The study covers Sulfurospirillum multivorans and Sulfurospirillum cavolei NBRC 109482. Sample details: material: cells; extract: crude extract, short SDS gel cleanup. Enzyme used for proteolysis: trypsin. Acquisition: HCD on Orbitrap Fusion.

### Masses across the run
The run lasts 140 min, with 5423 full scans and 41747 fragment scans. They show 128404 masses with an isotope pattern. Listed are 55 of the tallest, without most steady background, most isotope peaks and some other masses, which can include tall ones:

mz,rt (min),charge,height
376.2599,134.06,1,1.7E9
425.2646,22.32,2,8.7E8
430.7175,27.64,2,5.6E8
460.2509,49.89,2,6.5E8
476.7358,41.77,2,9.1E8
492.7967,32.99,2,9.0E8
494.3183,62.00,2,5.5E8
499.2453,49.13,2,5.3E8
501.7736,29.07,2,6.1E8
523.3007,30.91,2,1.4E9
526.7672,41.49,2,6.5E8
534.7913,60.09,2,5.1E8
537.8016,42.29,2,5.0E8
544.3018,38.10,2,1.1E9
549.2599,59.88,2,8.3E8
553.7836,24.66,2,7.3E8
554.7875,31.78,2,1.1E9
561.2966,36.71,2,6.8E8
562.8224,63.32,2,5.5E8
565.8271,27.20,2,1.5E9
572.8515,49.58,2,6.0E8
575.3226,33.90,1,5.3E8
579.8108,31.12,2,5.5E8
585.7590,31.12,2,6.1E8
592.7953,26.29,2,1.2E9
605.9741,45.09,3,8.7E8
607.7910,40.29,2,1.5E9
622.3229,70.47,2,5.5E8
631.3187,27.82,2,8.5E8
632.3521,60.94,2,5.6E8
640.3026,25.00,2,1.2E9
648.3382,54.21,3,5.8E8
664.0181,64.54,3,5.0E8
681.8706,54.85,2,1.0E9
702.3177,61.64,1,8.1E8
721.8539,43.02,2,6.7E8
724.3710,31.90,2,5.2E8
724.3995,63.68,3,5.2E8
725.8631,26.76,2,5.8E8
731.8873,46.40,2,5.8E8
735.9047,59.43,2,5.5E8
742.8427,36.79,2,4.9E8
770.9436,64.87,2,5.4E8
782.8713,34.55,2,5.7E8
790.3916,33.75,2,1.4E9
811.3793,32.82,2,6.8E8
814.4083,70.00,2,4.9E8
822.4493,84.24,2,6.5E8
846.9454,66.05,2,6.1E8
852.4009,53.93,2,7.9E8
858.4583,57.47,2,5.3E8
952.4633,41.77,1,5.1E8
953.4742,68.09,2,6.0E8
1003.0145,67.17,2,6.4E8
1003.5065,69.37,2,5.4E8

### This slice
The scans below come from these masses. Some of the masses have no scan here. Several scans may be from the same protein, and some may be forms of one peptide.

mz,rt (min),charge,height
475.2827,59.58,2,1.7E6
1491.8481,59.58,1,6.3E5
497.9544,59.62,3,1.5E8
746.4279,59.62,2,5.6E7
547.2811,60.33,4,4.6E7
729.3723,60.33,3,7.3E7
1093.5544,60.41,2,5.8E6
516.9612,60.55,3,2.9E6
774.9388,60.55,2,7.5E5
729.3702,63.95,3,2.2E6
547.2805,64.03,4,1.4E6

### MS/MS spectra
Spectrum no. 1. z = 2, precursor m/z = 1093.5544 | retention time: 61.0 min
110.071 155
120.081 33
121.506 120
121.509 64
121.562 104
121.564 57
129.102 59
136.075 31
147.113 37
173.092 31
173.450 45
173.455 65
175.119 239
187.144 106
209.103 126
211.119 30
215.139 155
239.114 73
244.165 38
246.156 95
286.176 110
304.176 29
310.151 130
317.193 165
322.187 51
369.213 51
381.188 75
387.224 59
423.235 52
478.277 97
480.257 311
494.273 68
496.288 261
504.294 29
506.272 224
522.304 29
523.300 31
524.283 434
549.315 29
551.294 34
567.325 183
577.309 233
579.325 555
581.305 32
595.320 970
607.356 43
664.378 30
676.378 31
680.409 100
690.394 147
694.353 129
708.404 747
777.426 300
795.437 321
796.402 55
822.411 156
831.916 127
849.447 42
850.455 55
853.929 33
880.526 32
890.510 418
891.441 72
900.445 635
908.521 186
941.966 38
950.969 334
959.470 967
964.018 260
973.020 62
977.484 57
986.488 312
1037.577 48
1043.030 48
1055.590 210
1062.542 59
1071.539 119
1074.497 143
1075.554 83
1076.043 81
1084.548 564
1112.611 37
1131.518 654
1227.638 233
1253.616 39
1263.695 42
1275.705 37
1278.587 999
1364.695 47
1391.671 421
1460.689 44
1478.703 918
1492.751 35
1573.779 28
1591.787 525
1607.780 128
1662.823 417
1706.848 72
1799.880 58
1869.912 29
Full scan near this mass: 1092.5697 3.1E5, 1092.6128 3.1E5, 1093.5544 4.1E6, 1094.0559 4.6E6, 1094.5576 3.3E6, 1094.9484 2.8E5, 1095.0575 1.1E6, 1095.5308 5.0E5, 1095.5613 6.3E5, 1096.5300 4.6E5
Leading candidate: TLATHALSIFGDHQDVYAAR
Conf.: 99%
Annotated peaks:
| m/z | ion |
|---|---|
| 110.071 | Imm-H |
| 120.081 | Imm-F |
| 136.075 | Imm-Y |
| 173.092 | AT internal |
| 175.119 | y1 |
| 187.144 | a2 |
| 209.103 | HA internal |
| 211.119 | TH-CO internal |
| 215.139 | b2 |
| 239.114 | TH internal |
| 246.156 | y2 |
| 286.176 | b3 |
| 310.151 | ATH internal |
| 317.193 | y3 |
| 322.187 | HAL internal |
| 369.213 | b4-H2O |
| 381.188 | ATHA internal |
| 387.224 | b4 |
| 423.235 | LATH internal |
| 480.257 | y4 |
| 496.288 | a5 |
| 506.272 | b5-H2O |
| 524.283 | b5 |
| 567.325 | a6 |
| 577.309 | b6-H2O |
| 579.325 | y5 |
| 595.320 | b6 |
| 680.409 | a7 |
| 690.394 | b7-H2O |
| 694.353 | y6 |
| 708.404 | b7 |
| 777.426 | b8-H2O |
| 795.437 | b8 |
| 796.402 | y14^2+ |
| 822.411 | y7 |
| 831.916 | y15^2+ |
| 853.929 | b16^2+ |
| 880.526 | a9 |
| 890.510 | b9-H2O |
| 891.441 | y16-H2O^2+ |
| 900.445 | y16^2+ |
| 908.521 | b9 |
| 941.966 | y17-H2O^2+ |
| 950.969 | y17^2+ |
| 959.470 | y8 |
| 977.484 | y18-H2O^2+ |
| 986.488 | y18^2+ |
| 1037.577 | b10-H2O |
| 1043.030 | y19^2+ |
| 1055.590 | b10 |
| 1074.497 | y9 |
| 1084.548 | parent-H2O^2+ |
| 1112.611 | b11 |
| 1131.518 | y10 |
| 1227.638 | b12 |
| 1278.587 | y11 |
| 1364.695 | b13 |
| 1391.671 | y12 |
| 1460.689 | y13-H2O |
| 1478.703 | y13 |
| 1492.751 | b14 |
| 1573.779 | y14-H2O |
| 1591.787 | y14 |
| 1607.780 | b15 |
| 1662.823 | y15 |
| 1706.848 | b16 |
| 1799.880 | y16 |
| 1869.912 | b17 |

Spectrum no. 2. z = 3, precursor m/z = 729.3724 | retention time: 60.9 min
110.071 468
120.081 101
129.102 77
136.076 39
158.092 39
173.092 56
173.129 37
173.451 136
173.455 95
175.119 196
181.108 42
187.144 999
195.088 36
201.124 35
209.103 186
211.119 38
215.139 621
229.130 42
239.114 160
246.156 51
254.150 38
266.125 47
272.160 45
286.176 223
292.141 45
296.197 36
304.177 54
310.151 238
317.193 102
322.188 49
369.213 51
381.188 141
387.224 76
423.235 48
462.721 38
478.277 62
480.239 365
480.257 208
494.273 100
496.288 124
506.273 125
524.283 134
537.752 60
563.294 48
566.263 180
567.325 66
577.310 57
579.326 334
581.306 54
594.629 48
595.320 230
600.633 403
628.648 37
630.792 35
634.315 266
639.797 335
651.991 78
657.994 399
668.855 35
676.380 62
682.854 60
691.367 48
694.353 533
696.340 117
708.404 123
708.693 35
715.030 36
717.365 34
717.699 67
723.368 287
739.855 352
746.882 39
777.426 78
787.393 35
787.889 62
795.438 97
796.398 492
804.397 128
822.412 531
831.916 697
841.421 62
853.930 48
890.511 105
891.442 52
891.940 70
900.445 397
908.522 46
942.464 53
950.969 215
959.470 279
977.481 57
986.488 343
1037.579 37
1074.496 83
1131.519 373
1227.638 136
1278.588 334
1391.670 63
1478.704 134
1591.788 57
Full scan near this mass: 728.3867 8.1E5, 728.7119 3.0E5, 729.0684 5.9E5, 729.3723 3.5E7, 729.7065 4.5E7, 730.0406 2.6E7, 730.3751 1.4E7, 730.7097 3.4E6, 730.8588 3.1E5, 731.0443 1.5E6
Same neutral mass as scan 1, at another charge and at about the same time. Shared peaks include scan 1's y12, y13, y14, y14^2+, y15^2+, y16^2+, y17^2+ and y18^2+.
Leading candidate: TLATHALSIFGDHQDVYAAR
Conf.: 99%
Annotated peaks:
| m/z | ion |
|---|---|
| 110.071 | Imm-H |
| 120.081 | Imm-F |
| 136.076 | Imm-Y |
| 158.092 | y1-NH3 |
| 173.092 | AT internal |
| 173.129 | LS-CO internal |
| 175.119 | y1 |
| 181.108 | HA-CO internal |
| 187.144 | a2 |
| 201.124 | LS internal |
| 209.103 | HA internal |
| 211.119 | TH-CO internal |
| 215.139 | b2 |
| 229.130 | y2-NH3 |
| 239.114 | TH internal |
| 246.156 | y2 |
| 254.150 | ALS-H2O internal |
| 266.125 | HQ internal |
| 272.160 | ALS internal |
| 286.176 | b3 |
| 292.141 | ATH-H2O internal |
| 310.151 | ATH internal |
| 317.193 | y3 |
| 322.188 | HAL internal |
| 369.213 | b4-H2O |
| 381.188 | ATHA internal |
| 387.224 | b4 |
| 423.235 | LATH internal |
| 480.239 | y8^2+ |
| 480.257 | y4 |
| 496.288 | a5 |
| 506.273 | b5-H2O |
| 524.283 | b5 |
| 537.752 | y9^2+ |
| 566.263 | y10^2+ |
| 567.325 | a6 |
| 577.310 | b6-H2O |
| 579.326 | y5 |
| 595.320 | b6 |
| 630.792 | y11-H2O^2+ |
| 634.315 | y17^3+ |
| 639.797 | y11^2+ |
| 657.994 | y18^3+ |
| 682.854 | b13^2+ |
| 694.353 | y6 |
| 696.340 | y12^2+ |
| 708.404 | b7 |
| 723.368 | parent-H2O^3+ |
| 739.855 | y13^2+ |
| 746.882 | b14^2+ |
| 777.426 | b8-H2O |
| 787.393 | y14-H2O^2+ |
| 787.889 | y14-NH3^2+ |
| 795.438 | b8 |
| 796.398 | y14^2+ |
| 804.397 | b15^2+ |
| 822.412 | y7 |
| 831.916 | y15^2+ |
| 853.930 | b16^2+ |
| 890.511 | b9-H2O |
| 891.442 | y16-H2O^2+ |
| 891.940 | y16-NH3^2+ |
| 900.445 | y16^2+ |
| 908.522 | b9 |
| 942.464 | y17-NH3^2+ |
| 950.969 | y17^2+ |
| 959.470 | y8 |
| 977.481 | y18-H2O^2+ |
| 986.488 | y18^2+ |
| 1037.579 | b10-H2O |
| 1074.496 | y9 |
| 1131.519 | y10 |
| 1227.638 | b12 |
| 1278.588 | y11 |
| 1391.670 | y12 |
| 1478.704 | y13 |
| 1591.788 | y14 |

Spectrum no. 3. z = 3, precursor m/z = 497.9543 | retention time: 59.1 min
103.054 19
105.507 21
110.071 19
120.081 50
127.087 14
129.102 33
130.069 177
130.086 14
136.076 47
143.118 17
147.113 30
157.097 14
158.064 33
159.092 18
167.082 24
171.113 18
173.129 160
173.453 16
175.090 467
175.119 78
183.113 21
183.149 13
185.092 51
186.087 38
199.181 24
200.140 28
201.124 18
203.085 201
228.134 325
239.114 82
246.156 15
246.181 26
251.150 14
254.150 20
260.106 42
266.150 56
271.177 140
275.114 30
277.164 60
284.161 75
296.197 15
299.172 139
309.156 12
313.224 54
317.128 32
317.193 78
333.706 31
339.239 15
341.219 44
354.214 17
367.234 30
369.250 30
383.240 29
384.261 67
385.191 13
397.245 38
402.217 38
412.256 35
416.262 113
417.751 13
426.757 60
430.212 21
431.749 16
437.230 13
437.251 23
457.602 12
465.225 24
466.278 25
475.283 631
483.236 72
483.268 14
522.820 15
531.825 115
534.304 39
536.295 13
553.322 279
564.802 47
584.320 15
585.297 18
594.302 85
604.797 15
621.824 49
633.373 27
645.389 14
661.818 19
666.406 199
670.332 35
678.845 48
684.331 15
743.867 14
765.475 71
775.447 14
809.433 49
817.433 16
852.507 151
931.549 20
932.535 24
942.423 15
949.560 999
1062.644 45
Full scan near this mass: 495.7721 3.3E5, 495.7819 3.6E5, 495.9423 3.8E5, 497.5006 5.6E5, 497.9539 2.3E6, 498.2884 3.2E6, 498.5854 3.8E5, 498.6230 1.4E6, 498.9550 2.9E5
Leading candidate: MAGGLLPSVIHVAAR
Conf.: 99%
Annotated peaks:
| m/z | ion |
|---|---|
| 110.071 | Imm-H |
| 143.118 | GL-CO internal |
| 157.097 | PS-CO internal |
| 167.082 | PS-H2O internal |
| 171.113 | GL internal |
| 175.090 | a2 |
| 175.119 | y1 |
| 185.092 | PS internal |
| 186.087 | AGG internal |
| 203.085 | b2 |
| 228.134 | GGL internal |
| 246.156 | y2 |
| 251.150 | IH internal |
| 260.106 | b3 |
| 266.150 | PSV-H2O internal |
| 277.164 | y5^2+ |
| 284.161 | PSV internal |
| 299.172 | AGGL internal |
| 317.128 | b4 |
| 317.193 | y3 |
| 333.706 | y6^2+ |
| 341.219 | GGLL internal |
| 383.240 | y7^2+ |
| 397.245 | LPSV internal |
| 402.217 | a5 |
| 416.262 | y4 |
| 417.751 | y8-H2O^2+ |
| 426.757 | y8^2+ |
| 430.212 | b5 |
| 466.278 | y9-H2O^2+ |
| 475.283 | y9^2+ |
| 522.820 | y10-H2O^2+ |
| 531.825 | y10^2+ |
| 534.304 | PSVIH internal |
| 536.295 | y5-NH3 |
| 553.322 | y5 |
| 633.373 | PSVIHV internal |
| 645.389 | y13^2+ |
| 666.406 | y6 |
| 765.475 | y7 |
| 852.507 | y8 |
| 931.549 | y9-H2O |
| 932.535 | y9-NH3 |
| 949.560 | y9 |
| 1062.644 | y10 |
Likely co-fragmented peptide: HTPFFNNYRPQFYVR [z=4] - b2 239.114, y3 437.251, b4 483.236, y4 584.320, y6 809.433

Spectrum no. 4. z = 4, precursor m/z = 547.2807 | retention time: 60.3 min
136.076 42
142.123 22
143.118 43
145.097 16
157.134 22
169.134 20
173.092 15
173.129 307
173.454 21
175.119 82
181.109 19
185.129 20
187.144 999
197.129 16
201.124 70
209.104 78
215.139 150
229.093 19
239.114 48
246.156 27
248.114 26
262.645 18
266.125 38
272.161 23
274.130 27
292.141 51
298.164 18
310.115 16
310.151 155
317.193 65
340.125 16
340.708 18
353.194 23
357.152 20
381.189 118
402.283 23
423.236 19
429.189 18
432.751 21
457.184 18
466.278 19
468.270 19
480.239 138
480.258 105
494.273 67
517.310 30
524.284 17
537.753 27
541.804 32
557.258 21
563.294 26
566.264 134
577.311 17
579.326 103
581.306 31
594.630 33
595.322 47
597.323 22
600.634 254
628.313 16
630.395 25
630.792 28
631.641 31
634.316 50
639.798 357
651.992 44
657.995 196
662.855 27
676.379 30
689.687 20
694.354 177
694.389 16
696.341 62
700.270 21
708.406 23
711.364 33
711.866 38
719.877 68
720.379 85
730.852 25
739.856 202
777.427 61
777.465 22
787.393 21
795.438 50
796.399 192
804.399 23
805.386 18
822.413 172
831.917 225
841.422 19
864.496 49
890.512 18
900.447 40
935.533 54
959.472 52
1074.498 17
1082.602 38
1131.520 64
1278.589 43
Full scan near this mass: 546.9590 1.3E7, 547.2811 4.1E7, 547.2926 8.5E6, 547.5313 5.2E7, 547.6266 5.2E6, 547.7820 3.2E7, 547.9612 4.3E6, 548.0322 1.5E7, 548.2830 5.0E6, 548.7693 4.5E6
Same neutral mass as scan 1, in a different charge state. Shared peaks include scan 1's y7, y8, y9, y10, y11, y14^2+, y15^2+ and y16^2+.
Leading candidate: TLATHALSIFGDHQDVYAAR
Conf.: 99%
Annotated peaks:
| m/z | ion |
|---|---|
| 136.076 | Imm-Y |
| 145.097 | AT-CO internal |
| 157.134 | LA-CO internal |
| 173.092 | AT internal |
| 173.129 | LS-CO internal |
| 175.119 | y1 |
| 181.109 | HA-CO internal |
| 185.129 | LA internal |
| 187.144 | a2 |
| 197.129 | b2-H2O |
| 201.124 | LS internal |
| 209.104 | HA internal |
| 215.139 | b2 |
| 239.114 | TH internal |
| 246.156 | y2 |
| 262.645 | b5^2+ |
| 266.125 | HQ internal |
| 272.161 | ALS internal |
| 292.141 | ATH-H2O internal |
| 298.164 | b6^2+ |
| 310.115 | GDH internal |
| 310.151 | ATH internal |
| 317.193 | y3 |
| 381.189 | ATHA internal |
| 423.236 | LATH internal |
| 457.184 | FGDH internal |
| 480.239 | y8^2+ |
| 480.258 | y4 |
| 524.284 | b5 |
| 537.753 | y9^2+ |
| 557.258 | y10-H2O^2+ |
| 566.264 | y10^2+ |
| 577.311 | b6-H2O |
| 579.326 | y5 |
| 595.322 | b6 |
| 600.634 | y16^3+ |
| 630.792 | y11-H2O^2+ |
| 634.316 | y17^3+ |
| 639.798 | y11^2+ |
| 657.995 | y18^3+ |
| 694.354 | y6 |
| 696.341 | y12^2+ |
| 708.406 | b7 |
| 730.852 | y13-H2O^2+ |
| 739.856 | y13^2+ |
| 777.427 | b8-H2O |
| 787.393 | y14-H2O^2+ |
| 795.438 | b8 |
| 796.399 | y14^2+ |
| 804.399 | b15^2+ |
| 805.386 | y7-NH3 |
| 822.413 | y7 |
| 831.917 | y15^2+ |
| 890.512 | b9-H2O |
| 900.447 | y16^2+ |
| 959.472 | y8 |
| 1074.498 | y9 |
| 1131.520 | y10 |
| 1278.589 | y11 |

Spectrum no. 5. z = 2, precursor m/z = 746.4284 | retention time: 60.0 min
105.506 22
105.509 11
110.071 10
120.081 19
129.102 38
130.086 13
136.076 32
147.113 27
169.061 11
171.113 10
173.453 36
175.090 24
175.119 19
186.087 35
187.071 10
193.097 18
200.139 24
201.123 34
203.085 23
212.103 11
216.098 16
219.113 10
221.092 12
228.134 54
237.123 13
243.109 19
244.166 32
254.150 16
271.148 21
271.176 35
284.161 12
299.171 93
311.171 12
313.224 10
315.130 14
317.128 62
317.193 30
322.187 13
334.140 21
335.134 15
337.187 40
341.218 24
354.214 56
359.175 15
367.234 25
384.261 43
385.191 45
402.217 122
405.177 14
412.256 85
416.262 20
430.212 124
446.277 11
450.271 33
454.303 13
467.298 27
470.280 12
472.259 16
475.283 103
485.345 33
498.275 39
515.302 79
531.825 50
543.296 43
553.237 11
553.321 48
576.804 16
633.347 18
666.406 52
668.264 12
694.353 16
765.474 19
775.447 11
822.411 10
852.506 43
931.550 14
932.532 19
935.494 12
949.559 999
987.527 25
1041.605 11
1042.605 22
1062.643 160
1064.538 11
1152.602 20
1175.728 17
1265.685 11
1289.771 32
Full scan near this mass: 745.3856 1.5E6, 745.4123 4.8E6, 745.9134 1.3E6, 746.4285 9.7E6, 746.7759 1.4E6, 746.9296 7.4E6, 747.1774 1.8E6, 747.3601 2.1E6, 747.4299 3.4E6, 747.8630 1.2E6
The same neutral mass as scan 3, at another charge. Shared peaks include scan 3's y5, y6, y7, y8, y9, y9^2+, y10 and y10^2+.
Leading candidate: MAGGLLPSVIHVAAR
Conf.: 99%
Annotated peaks:
| m/z | ion |
|---|---|
| 110.071 | Imm-H |
| 171.113 | GL internal |
| 175.090 | a2 |
| 175.119 | y1 |
| 186.087 | AGG internal |
| 203.085 | b2 |
| 228.134 | GGL internal |
| 284.161 | PSV internal |
| 299.171 | AGGL internal |
| 317.128 | b4 |
| 317.193 | y3 |
| 341.218 | GGLL internal |
| 402.217 | a5 |
| 416.262 | y4 |
| 430.212 | b5 |
| 475.283 | y9^2+ |
| 515.302 | a6 |
| 531.825 | y10^2+ |
| 543.296 | b6 |
| 553.321 | y5 |
| 666.406 | y6 |
| 765.474 | y7 |
| 852.506 | y8 |
| 931.550 | y9-H2O |
| 932.532 | y9-NH3 |
| 949.559 | y9 |
| 1062.643 | y10 |
| 1175.728 | y11 |
| 1289.771 | y13 |

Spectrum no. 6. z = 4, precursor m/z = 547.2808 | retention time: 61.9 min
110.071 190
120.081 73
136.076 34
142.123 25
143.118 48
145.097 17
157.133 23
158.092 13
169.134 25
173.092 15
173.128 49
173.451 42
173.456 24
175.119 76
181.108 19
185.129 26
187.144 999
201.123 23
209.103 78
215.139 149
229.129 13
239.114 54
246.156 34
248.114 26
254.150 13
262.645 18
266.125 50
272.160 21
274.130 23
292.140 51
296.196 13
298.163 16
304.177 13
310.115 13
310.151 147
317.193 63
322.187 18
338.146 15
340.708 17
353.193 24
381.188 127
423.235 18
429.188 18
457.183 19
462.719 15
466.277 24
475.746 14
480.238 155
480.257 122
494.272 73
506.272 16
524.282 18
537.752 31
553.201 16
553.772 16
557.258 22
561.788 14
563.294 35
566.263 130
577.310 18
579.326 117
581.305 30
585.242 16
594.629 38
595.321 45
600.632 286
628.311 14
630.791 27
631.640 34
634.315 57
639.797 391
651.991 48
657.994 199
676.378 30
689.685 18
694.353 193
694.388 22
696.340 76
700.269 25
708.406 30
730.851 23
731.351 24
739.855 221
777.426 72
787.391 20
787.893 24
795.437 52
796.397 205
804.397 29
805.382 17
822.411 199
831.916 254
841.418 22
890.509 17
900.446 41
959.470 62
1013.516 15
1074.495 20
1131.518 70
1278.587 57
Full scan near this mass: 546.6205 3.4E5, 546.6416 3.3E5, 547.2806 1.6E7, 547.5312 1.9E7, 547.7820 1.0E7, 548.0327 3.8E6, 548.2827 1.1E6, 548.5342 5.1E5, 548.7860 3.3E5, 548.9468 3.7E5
The same neutral mass as scan 1, at another charge. Shared peaks include that scan's y7, y8, y9, y10, y11, y14^2+, y15^2+ and y16^2+.
Leading candidate: TLATHALSIFGDHQDVYAAR
Conf.: 99%
Annotated peaks:
| m/z | ion |
|---|---|
| 110.071 | Imm-H |
| 120.081 | Imm-F |
| 136.076 | Imm-Y |
| 145.097 | AT-CO internal |
| 157.133 | LA-CO internal |
| 158.092 | y1-NH3 |
| 173.092 | AT internal |
| 173.128 | LS-CO internal |
| 175.119 | y1 |
| 181.108 | HA-CO internal |
| 185.129 | LA internal |
| 187.144 | a2 |
| 201.123 | LS internal |
| 209.103 | HA internal |
| 215.139 | b2 |
| 229.129 | y2-NH3 |
| 239.114 | TH internal |
| 246.156 | y2 |
| 254.150 | ALS-H2O internal |
| 262.645 | b5^2+ |
| 266.125 | HQ internal |
| 272.160 | ALS internal |
| 292.140 | ATH-H2O internal |
| 298.163 | b6^2+ |
| 310.115 | GDH internal |
| 310.151 | ATH internal |
| 317.193 | y3 |
| 322.187 | HAL internal |
| 381.188 | ATHA internal |
| 423.235 | LATH internal |
| 457.183 | FGDH internal |
| 480.238 | y8^2+ |
| 480.257 | y4 |
| 506.272 | b5-H2O |
| 524.282 | b5 |
| 537.752 | y9^2+ |
| 557.258 | y10-H2O^2+ |
| 566.263 | y10^2+ |
| 577.310 | b6-H2O |
| 579.326 | y5 |
| 595.321 | b6 |
| 600.632 | y16^3+ |
| 630.791 | y11-H2O^2+ |
| 634.315 | y17^3+ |
| 639.797 | y11^2+ |
| 657.994 | y18^3+ |
| 694.353 | y6 |
| 696.340 | y12^2+ |
| 708.406 | b7 |
| 730.851 | y13-H2O^2+ |
| 731.351 | y13-H2O^2+ iso1 |
| 739.855 | y13^2+ |
| 777.426 | b8-H2O |
| 787.391 | y14-H2O^2+ |
| 787.893 | y14-H2O^2+ iso1 |
| 795.437 | b8 |
| 796.397 | y14^2+ |
| 804.397 | b15^2+ |
| 805.382 | y7-NH3 |
| 822.411 | y7 |
| 831.916 | y15^2+ |
| 890.509 | b9-H2O |
| 900.446 | y16^2+ |
| 959.470 | y8 |
| 1074.495 | y9 |
| 1131.518 | y10 |
| 1278.587 | y11 |

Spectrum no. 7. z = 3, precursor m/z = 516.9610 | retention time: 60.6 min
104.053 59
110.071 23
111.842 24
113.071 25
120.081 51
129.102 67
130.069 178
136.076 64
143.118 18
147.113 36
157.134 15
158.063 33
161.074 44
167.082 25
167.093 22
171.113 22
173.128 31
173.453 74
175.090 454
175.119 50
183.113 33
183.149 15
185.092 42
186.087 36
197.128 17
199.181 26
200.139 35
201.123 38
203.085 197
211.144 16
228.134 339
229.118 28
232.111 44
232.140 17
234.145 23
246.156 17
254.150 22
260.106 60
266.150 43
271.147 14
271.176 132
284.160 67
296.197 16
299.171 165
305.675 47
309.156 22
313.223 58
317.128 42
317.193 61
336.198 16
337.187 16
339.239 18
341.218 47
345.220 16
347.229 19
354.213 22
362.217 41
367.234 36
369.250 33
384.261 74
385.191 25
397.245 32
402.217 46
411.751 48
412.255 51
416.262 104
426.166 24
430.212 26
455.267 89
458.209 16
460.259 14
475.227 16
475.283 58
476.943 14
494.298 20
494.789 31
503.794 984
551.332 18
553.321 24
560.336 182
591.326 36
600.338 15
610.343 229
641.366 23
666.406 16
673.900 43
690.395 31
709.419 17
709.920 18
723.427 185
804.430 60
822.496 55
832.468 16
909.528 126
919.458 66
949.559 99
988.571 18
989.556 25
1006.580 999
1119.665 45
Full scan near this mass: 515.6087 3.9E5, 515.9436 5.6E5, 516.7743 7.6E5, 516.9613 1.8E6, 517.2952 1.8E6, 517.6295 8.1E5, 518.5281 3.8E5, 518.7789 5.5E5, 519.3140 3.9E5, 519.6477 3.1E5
Against scan 5, this peptide measures about 57.02 Da heavier. Shared peaks include scan 5's b2, b4, b5, y1, y3 and y4. Shifted by that mass: that scan's y5 to 610.343, y6 to 723.427, y7 to 822.496, y8 to 909.528, y9 to 1006.580.
Leading candidate: MAGGLLPSVIH[Carbamidomethyl]VAAR
Conf.: 90%
Annotated peaks:
| m/z | ion |
|---|---|
| 104.053 | Imm-M |
| 110.071 | Imm-H |
| 143.118 | GL-CO internal |
| 167.082 | PS-H2O internal |
| 171.113 | GL internal |
| 175.090 | a2 |
| 175.119 | y1 |
| 183.149 | LP-CO internal |
| 185.092 | PS internal |
| 186.087 | AGG internal |
| 203.085 | b2 |
| 211.144 | LP internal |
| 228.134 | GGL internal |
| 232.111 | a3 |
| 246.156 | y2 |
| 260.106 | b3 |
| 266.150 | PSV-H2O internal |
| 284.160 | PSV internal |
| 299.171 | AGGL internal |
| 305.675 | y5^2+ |
| 317.128 | b4 |
| 317.193 | y3 |
| 341.218 | GGLL internal |
| 362.217 | y6^2+ |
| 397.245 | LPSV internal |
| 402.217 | a5 |
| 411.751 | y7^2+ |
| 412.255 | y7^2+ iso1 |
| 416.262 | y4 |
| 430.212 | b5 |
| 455.267 | y8^2+ |
| 494.789 | y9-H2O^2+ |
| 503.794 | y9^2+ |
| 551.332 | y10-H2O^2+ |
| 560.336 | y10^2+ |
| 591.326 | PSVIH[Carbamidomethyl] internal |
| 610.343 | y5 |
| 673.900 | y13^2+ |
| 690.395 | PSVIH[Carbamidomethyl]V internal |
| 709.419 | y14^2+ |
| 709.920 | y14^2+ iso1 |
| 723.427 | y6 |
| 822.496 | y7 |
| 909.528 | y8 |
| 988.571 | y9-H2O |
| 989.556 | y9-NH3 |
| 1006.580 | y9 |
| 1119.665 | y10 |

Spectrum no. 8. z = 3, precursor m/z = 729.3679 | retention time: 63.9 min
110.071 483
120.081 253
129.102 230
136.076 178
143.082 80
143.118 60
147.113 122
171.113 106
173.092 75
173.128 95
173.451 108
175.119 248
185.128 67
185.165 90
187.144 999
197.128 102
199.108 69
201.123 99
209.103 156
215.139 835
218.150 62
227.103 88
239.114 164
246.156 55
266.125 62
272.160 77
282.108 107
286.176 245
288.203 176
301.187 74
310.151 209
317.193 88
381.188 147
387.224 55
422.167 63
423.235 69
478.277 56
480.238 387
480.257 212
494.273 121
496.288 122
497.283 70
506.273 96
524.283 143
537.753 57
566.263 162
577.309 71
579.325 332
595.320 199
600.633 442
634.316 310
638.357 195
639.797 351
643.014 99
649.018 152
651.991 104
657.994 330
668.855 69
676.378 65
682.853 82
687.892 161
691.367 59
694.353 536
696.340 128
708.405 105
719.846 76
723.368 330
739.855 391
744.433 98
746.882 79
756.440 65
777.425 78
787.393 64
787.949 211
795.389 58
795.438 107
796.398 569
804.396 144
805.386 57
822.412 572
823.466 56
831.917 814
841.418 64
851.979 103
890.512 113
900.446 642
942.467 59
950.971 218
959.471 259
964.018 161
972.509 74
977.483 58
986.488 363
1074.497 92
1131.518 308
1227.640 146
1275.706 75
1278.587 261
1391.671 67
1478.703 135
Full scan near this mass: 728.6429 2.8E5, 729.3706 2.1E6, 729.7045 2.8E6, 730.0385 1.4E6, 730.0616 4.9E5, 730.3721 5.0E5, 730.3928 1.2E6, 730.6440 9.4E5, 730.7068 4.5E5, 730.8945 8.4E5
The same neutral mass as scan 4, in a different charge state, but 4 min later. The peaks in common include that scan's y11^2+, y12^2+, y13^2+, y14^2+, y15^2+, y16^2+, y17^3+ and y18^3+.
Leading candidate: TLATHALSIFGDHQDVYAAR
Conf.: 90%
Annotated peaks:
| m/z | ion |
|---|---|
| 110.071 | Imm-H |
| 120.081 | Imm-F |
| 136.076 | Imm-Y |
| 143.082 | AA internal |
| 173.092 | AT internal |
| 173.128 | LS-CO internal |
| 175.119 | y1 |
| 185.128 | LA internal |
| 187.144 | a2 |
| 197.128 | b2-H2O |
| 201.123 | LS internal |
| 209.103 | HA internal |
| 215.139 | b2 |
| 239.114 | TH internal |
| 246.156 | y2 |
| 266.125 | HQ internal |
| 272.160 | ALS internal |
| 286.176 | b3 |
| 310.151 | ATH internal |
| 317.193 | y3 |
| 381.188 | ATHA internal |
| 387.224 | b4 |
| 423.235 | LATH internal |
| 480.238 | y8^2+ |
| 480.257 | y4 |
| 496.288 | a5 |
| 506.273 | b5-H2O |
| 524.283 | b5 |
| 537.753 | y9^2+ |
| 566.263 | y10^2+ |
| 577.309 | b6-H2O |
| 579.325 | y5 |
| 595.320 | b6 |
| 634.316 | y17^3+ |
| 639.797 | y11^2+ |
| 657.994 | y18^3+ |
| 682.853 | b13^2+ |
| 694.353 | y6 |
| 696.340 | y12^2+ |
| 708.405 | b7 |
| 723.368 | parent-H2O^3+ |
| 739.855 | y13^2+ |
| 746.882 | b14^2+ |
| 777.425 | b8-H2O |
| 787.393 | y14-H2O^2+ |
| 795.389 | b15-H2O^2+ |
| 795.438 | b8 |
| 796.398 | y14^2+ |
| 804.396 | b15^2+ |
| 805.386 | y7-NH3 |
| 822.412 | y7 |
| 831.917 | y15^2+ |
| 890.512 | b9-H2O |
| 900.446 | y16^2+ |
| 950.971 | y17^2+ |
| 959.471 | y8 |
| 977.483 | y18-H2O^2+ |
| 986.488 | y18^2+ |
| 1074.497 | y9 |
| 1131.518 | y10 |
| 1227.640 | b12 |
| 1278.587 | y11 |
| 1391.671 | y12 |
| 1478.703 | y13 |

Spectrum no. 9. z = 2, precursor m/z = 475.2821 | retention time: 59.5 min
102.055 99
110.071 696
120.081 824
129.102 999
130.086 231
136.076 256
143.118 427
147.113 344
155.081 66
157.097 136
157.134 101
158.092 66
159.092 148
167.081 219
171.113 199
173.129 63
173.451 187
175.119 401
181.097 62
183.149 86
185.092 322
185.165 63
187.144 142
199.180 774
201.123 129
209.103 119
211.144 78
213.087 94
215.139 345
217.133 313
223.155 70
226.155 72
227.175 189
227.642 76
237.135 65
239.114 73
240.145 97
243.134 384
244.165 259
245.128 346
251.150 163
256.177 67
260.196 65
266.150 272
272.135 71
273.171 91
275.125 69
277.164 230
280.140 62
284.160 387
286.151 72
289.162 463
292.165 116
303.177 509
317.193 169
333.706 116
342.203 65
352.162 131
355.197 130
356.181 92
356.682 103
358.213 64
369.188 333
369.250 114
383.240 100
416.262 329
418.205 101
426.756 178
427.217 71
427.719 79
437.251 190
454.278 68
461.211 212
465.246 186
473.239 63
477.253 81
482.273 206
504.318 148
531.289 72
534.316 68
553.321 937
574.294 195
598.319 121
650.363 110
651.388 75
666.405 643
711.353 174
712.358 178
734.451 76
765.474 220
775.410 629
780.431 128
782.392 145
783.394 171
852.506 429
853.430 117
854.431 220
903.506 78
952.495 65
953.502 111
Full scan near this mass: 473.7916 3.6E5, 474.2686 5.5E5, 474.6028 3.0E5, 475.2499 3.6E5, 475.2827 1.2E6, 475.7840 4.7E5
Compared with scan 3, the neutral mass is about 542.29 Da lighter. The peaks in common include that scan's y5, y5^2+, y6, y6^2+, y7, y7^2+, y8 and y8^2+.
Leading candidate: PSVIHVAAR
Conf.: 99%
Annotated peaks:
| m/z | ion |
|---|---|
| 110.071 | Imm-H |
| 157.097 | a2 |
| 158.092 | y1-NH3 |
| 167.081 | b2-H2O |
| 175.119 | y1 |
| 185.092 | b2 |
| 266.150 | b3-H2O |
| 277.164 | y5^2+ |
| 284.160 | b3 |
| 317.193 | y3 |
| 333.706 | y6^2+ |
| 383.240 | y7^2+ |
| 416.262 | y4 |
| 426.756 | y8^2+ |
| 437.251 | SVIH internal |
| 553.321 | y5 |
| 666.405 | y6 |
| 765.474 | y7 |
| 852.506 | y8 |

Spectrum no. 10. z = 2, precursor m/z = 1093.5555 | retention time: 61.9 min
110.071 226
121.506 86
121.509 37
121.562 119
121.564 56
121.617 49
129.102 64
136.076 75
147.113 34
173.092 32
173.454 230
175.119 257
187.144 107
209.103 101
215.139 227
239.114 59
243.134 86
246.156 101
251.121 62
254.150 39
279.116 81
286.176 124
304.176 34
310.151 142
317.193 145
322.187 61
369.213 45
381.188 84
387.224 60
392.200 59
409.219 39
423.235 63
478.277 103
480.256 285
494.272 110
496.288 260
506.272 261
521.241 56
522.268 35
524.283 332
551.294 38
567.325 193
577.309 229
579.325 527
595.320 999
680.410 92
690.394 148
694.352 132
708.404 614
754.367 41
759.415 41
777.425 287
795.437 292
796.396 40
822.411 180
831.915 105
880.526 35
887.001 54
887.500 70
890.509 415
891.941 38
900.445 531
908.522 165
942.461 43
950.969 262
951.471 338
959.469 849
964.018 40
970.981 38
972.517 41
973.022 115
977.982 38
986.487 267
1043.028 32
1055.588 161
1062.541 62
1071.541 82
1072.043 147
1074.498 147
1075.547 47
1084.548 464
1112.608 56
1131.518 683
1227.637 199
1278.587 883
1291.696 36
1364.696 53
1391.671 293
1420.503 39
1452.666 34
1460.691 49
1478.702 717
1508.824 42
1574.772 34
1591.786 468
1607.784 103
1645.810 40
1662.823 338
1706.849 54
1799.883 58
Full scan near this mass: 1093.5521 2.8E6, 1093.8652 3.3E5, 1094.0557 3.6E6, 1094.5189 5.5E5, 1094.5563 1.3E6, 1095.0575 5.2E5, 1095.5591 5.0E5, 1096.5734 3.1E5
The same neutral mass as scan 2, at another charge. The peaks in common include that scan's y12, y13, y14, y14^2+, y15^2+, y16^2+, y17^2+ and y18^2+.
Leading candidate: TLATHALSIFGDHQDVYAAR
Conf.: 99%
Annotated peaks:
| m/z | ion |
|---|---|
| 110.071 | Imm-H |
| 136.076 | Imm-Y |
| 173.092 | AT internal |
| 175.119 | y1 |
| 187.144 | a2 |
| 209.103 | HA internal |
| 215.139 | b2 |
| 239.114 | TH internal |
| 246.156 | y2 |
| 286.176 | b3 |
| 310.151 | ATH internal |
| 317.193 | y3 |
| 322.187 | HAL internal |
| 369.213 | b4-H2O |
| 381.188 | ATHA internal |
| 387.224 | b4 |
| 409.219 | HALS internal |
| 423.235 | LATH internal |
| 480.256 | y4 |
| 496.288 | a5 |
| 506.272 | b5-H2O |
| 524.283 | b5 |
| 567.325 | a6 |
| 577.309 | b6-H2O |
| 579.325 | y5 |
| 595.320 | b6 |
| 680.410 | a7 |
| 690.394 | b7-H2O |
| 694.352 | y6 |
| 708.404 | b7 |
| 777.425 | b8-H2O |
| 795.437 | b8 |
| 796.396 | y14^2+ |
| 822.411 | y7 |
| 831.915 | y15^2+ |
| 880.526 | a9 |
| 890.509 | b9-H2O |
| 900.445 | y16^2+ |
| 908.522 | b9 |
| 950.969 | y17^2+ |
| 951.471 | y17^2+ iso1 |
| 959.469 | y8 |
| 970.981 | b18^2+ |
| 977.982 | y18-NH3^2+ |
| 986.487 | y18^2+ |
| 1043.028 | y19^2+ |
| 1055.588 | b10 |
| 1074.498 | y9 |
| 1084.548 | parent-H2O^2+ |
| 1112.608 | b11 |
| 1131.518 | y10 |
| 1227.637 | b12 |
| 1278.587 | y11 |
| 1364.696 | b13 |
| 1391.671 | y12 |
| 1460.691 | y13-H2O |
| 1478.702 | y13 |
| 1574.772 | y14-NH3 |
| 1591.786 | y14 |
| 1607.784 | b15 |
| 1645.810 | y15-NH3 |
| 1662.823 | y15 |
| 1706.849 | b16 |
| 1799.883 | y16 |

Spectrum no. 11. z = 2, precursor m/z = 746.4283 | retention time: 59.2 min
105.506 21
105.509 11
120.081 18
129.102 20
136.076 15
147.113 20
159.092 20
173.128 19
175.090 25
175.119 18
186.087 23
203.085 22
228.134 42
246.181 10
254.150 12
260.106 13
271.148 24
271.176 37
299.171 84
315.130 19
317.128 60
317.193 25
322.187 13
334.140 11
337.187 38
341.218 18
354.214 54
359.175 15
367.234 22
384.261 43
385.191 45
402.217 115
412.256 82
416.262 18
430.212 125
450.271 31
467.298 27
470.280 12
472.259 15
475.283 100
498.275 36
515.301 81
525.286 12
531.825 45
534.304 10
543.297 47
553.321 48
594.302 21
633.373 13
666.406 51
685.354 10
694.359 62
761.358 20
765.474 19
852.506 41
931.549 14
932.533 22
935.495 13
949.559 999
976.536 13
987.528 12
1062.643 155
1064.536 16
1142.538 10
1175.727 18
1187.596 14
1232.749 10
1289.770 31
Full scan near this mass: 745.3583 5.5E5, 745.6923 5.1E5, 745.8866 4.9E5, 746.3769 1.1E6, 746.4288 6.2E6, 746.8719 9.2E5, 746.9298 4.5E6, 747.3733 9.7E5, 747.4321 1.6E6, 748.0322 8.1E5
Same precursor as scan 5. Recurring here: scan 5's y7, y8, y9, y9^2+, y10, y10^2+, y11 and y13.
Leading candidate: MAGGLLPSVIHVAAR
Conf.: 99%
Annotated peaks:
| m/z | ion |
|---|---|
| 175.090 | a2 |
| 175.119 | y1 |
| 186.087 | AGG internal |
| 203.085 | b2 |
| 228.134 | GGL internal |
| 260.106 | b3 |
| 299.171 | AGGL internal |
| 317.128 | b4 |
| 317.193 | y3 |
| 341.218 | GGLL internal |
| 402.217 | a5 |
| 416.262 | y4 |
| 430.212 | b5 |
| 475.283 | y9^2+ |
| 515.301 | a6 |
| 525.286 | b6-H2O |
| 531.825 | y10^2+ |
| 534.304 | PSVIH internal |
| 543.297 | b6 |
| 553.321 | y5 |
| 633.373 | PSVIHV internal |
| 666.406 | y6 |
| 765.474 | y7 |
| 852.506 | y8 |
| 931.549 | y9-H2O |
| 932.533 | y9-NH3 |
| 949.559 | y9 |
| 1062.643 | y10 |
| 1175.727 | y11 |
| 1232.749 | y12 |
| 1289.770 | y13 |

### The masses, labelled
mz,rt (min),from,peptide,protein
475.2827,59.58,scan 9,PSVIHVAAR,por
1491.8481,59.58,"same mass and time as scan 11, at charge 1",MAGGLLPSVIHVAAR,por
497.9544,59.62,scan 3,MAGGLLPSVIHVAAR,por
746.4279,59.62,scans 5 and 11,MAGGLLPSVIHVAAR,por
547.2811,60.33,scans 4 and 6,TLATHALSIFGDHQDVYAAR,por
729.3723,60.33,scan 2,TLATHALSIFGDHQDVYAAR,por
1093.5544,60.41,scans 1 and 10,TLATHALSIFGDHQDVYAAR,por
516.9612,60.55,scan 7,MAGGLLPSVIH[Carbamidomethyl]VAAR,por
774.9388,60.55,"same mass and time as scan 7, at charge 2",MAGGLLPSVIH[Carbamidomethyl]VAAR,por
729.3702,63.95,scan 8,TLATHALSIFGDHQDVYAAR,por
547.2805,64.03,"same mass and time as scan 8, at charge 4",TLATHALSIFGDHQDVYAAR,por

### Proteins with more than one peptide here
- Scans 1, 2, 3, 4, 5, 6, 7, 8, 9, 10 and 11: 3 peptides of Pyruvate-ferredoxin/flavodoxin oxidoreductase (por, A0AA86AQI5). These scans cover residues 100-134 of its 1187 residues.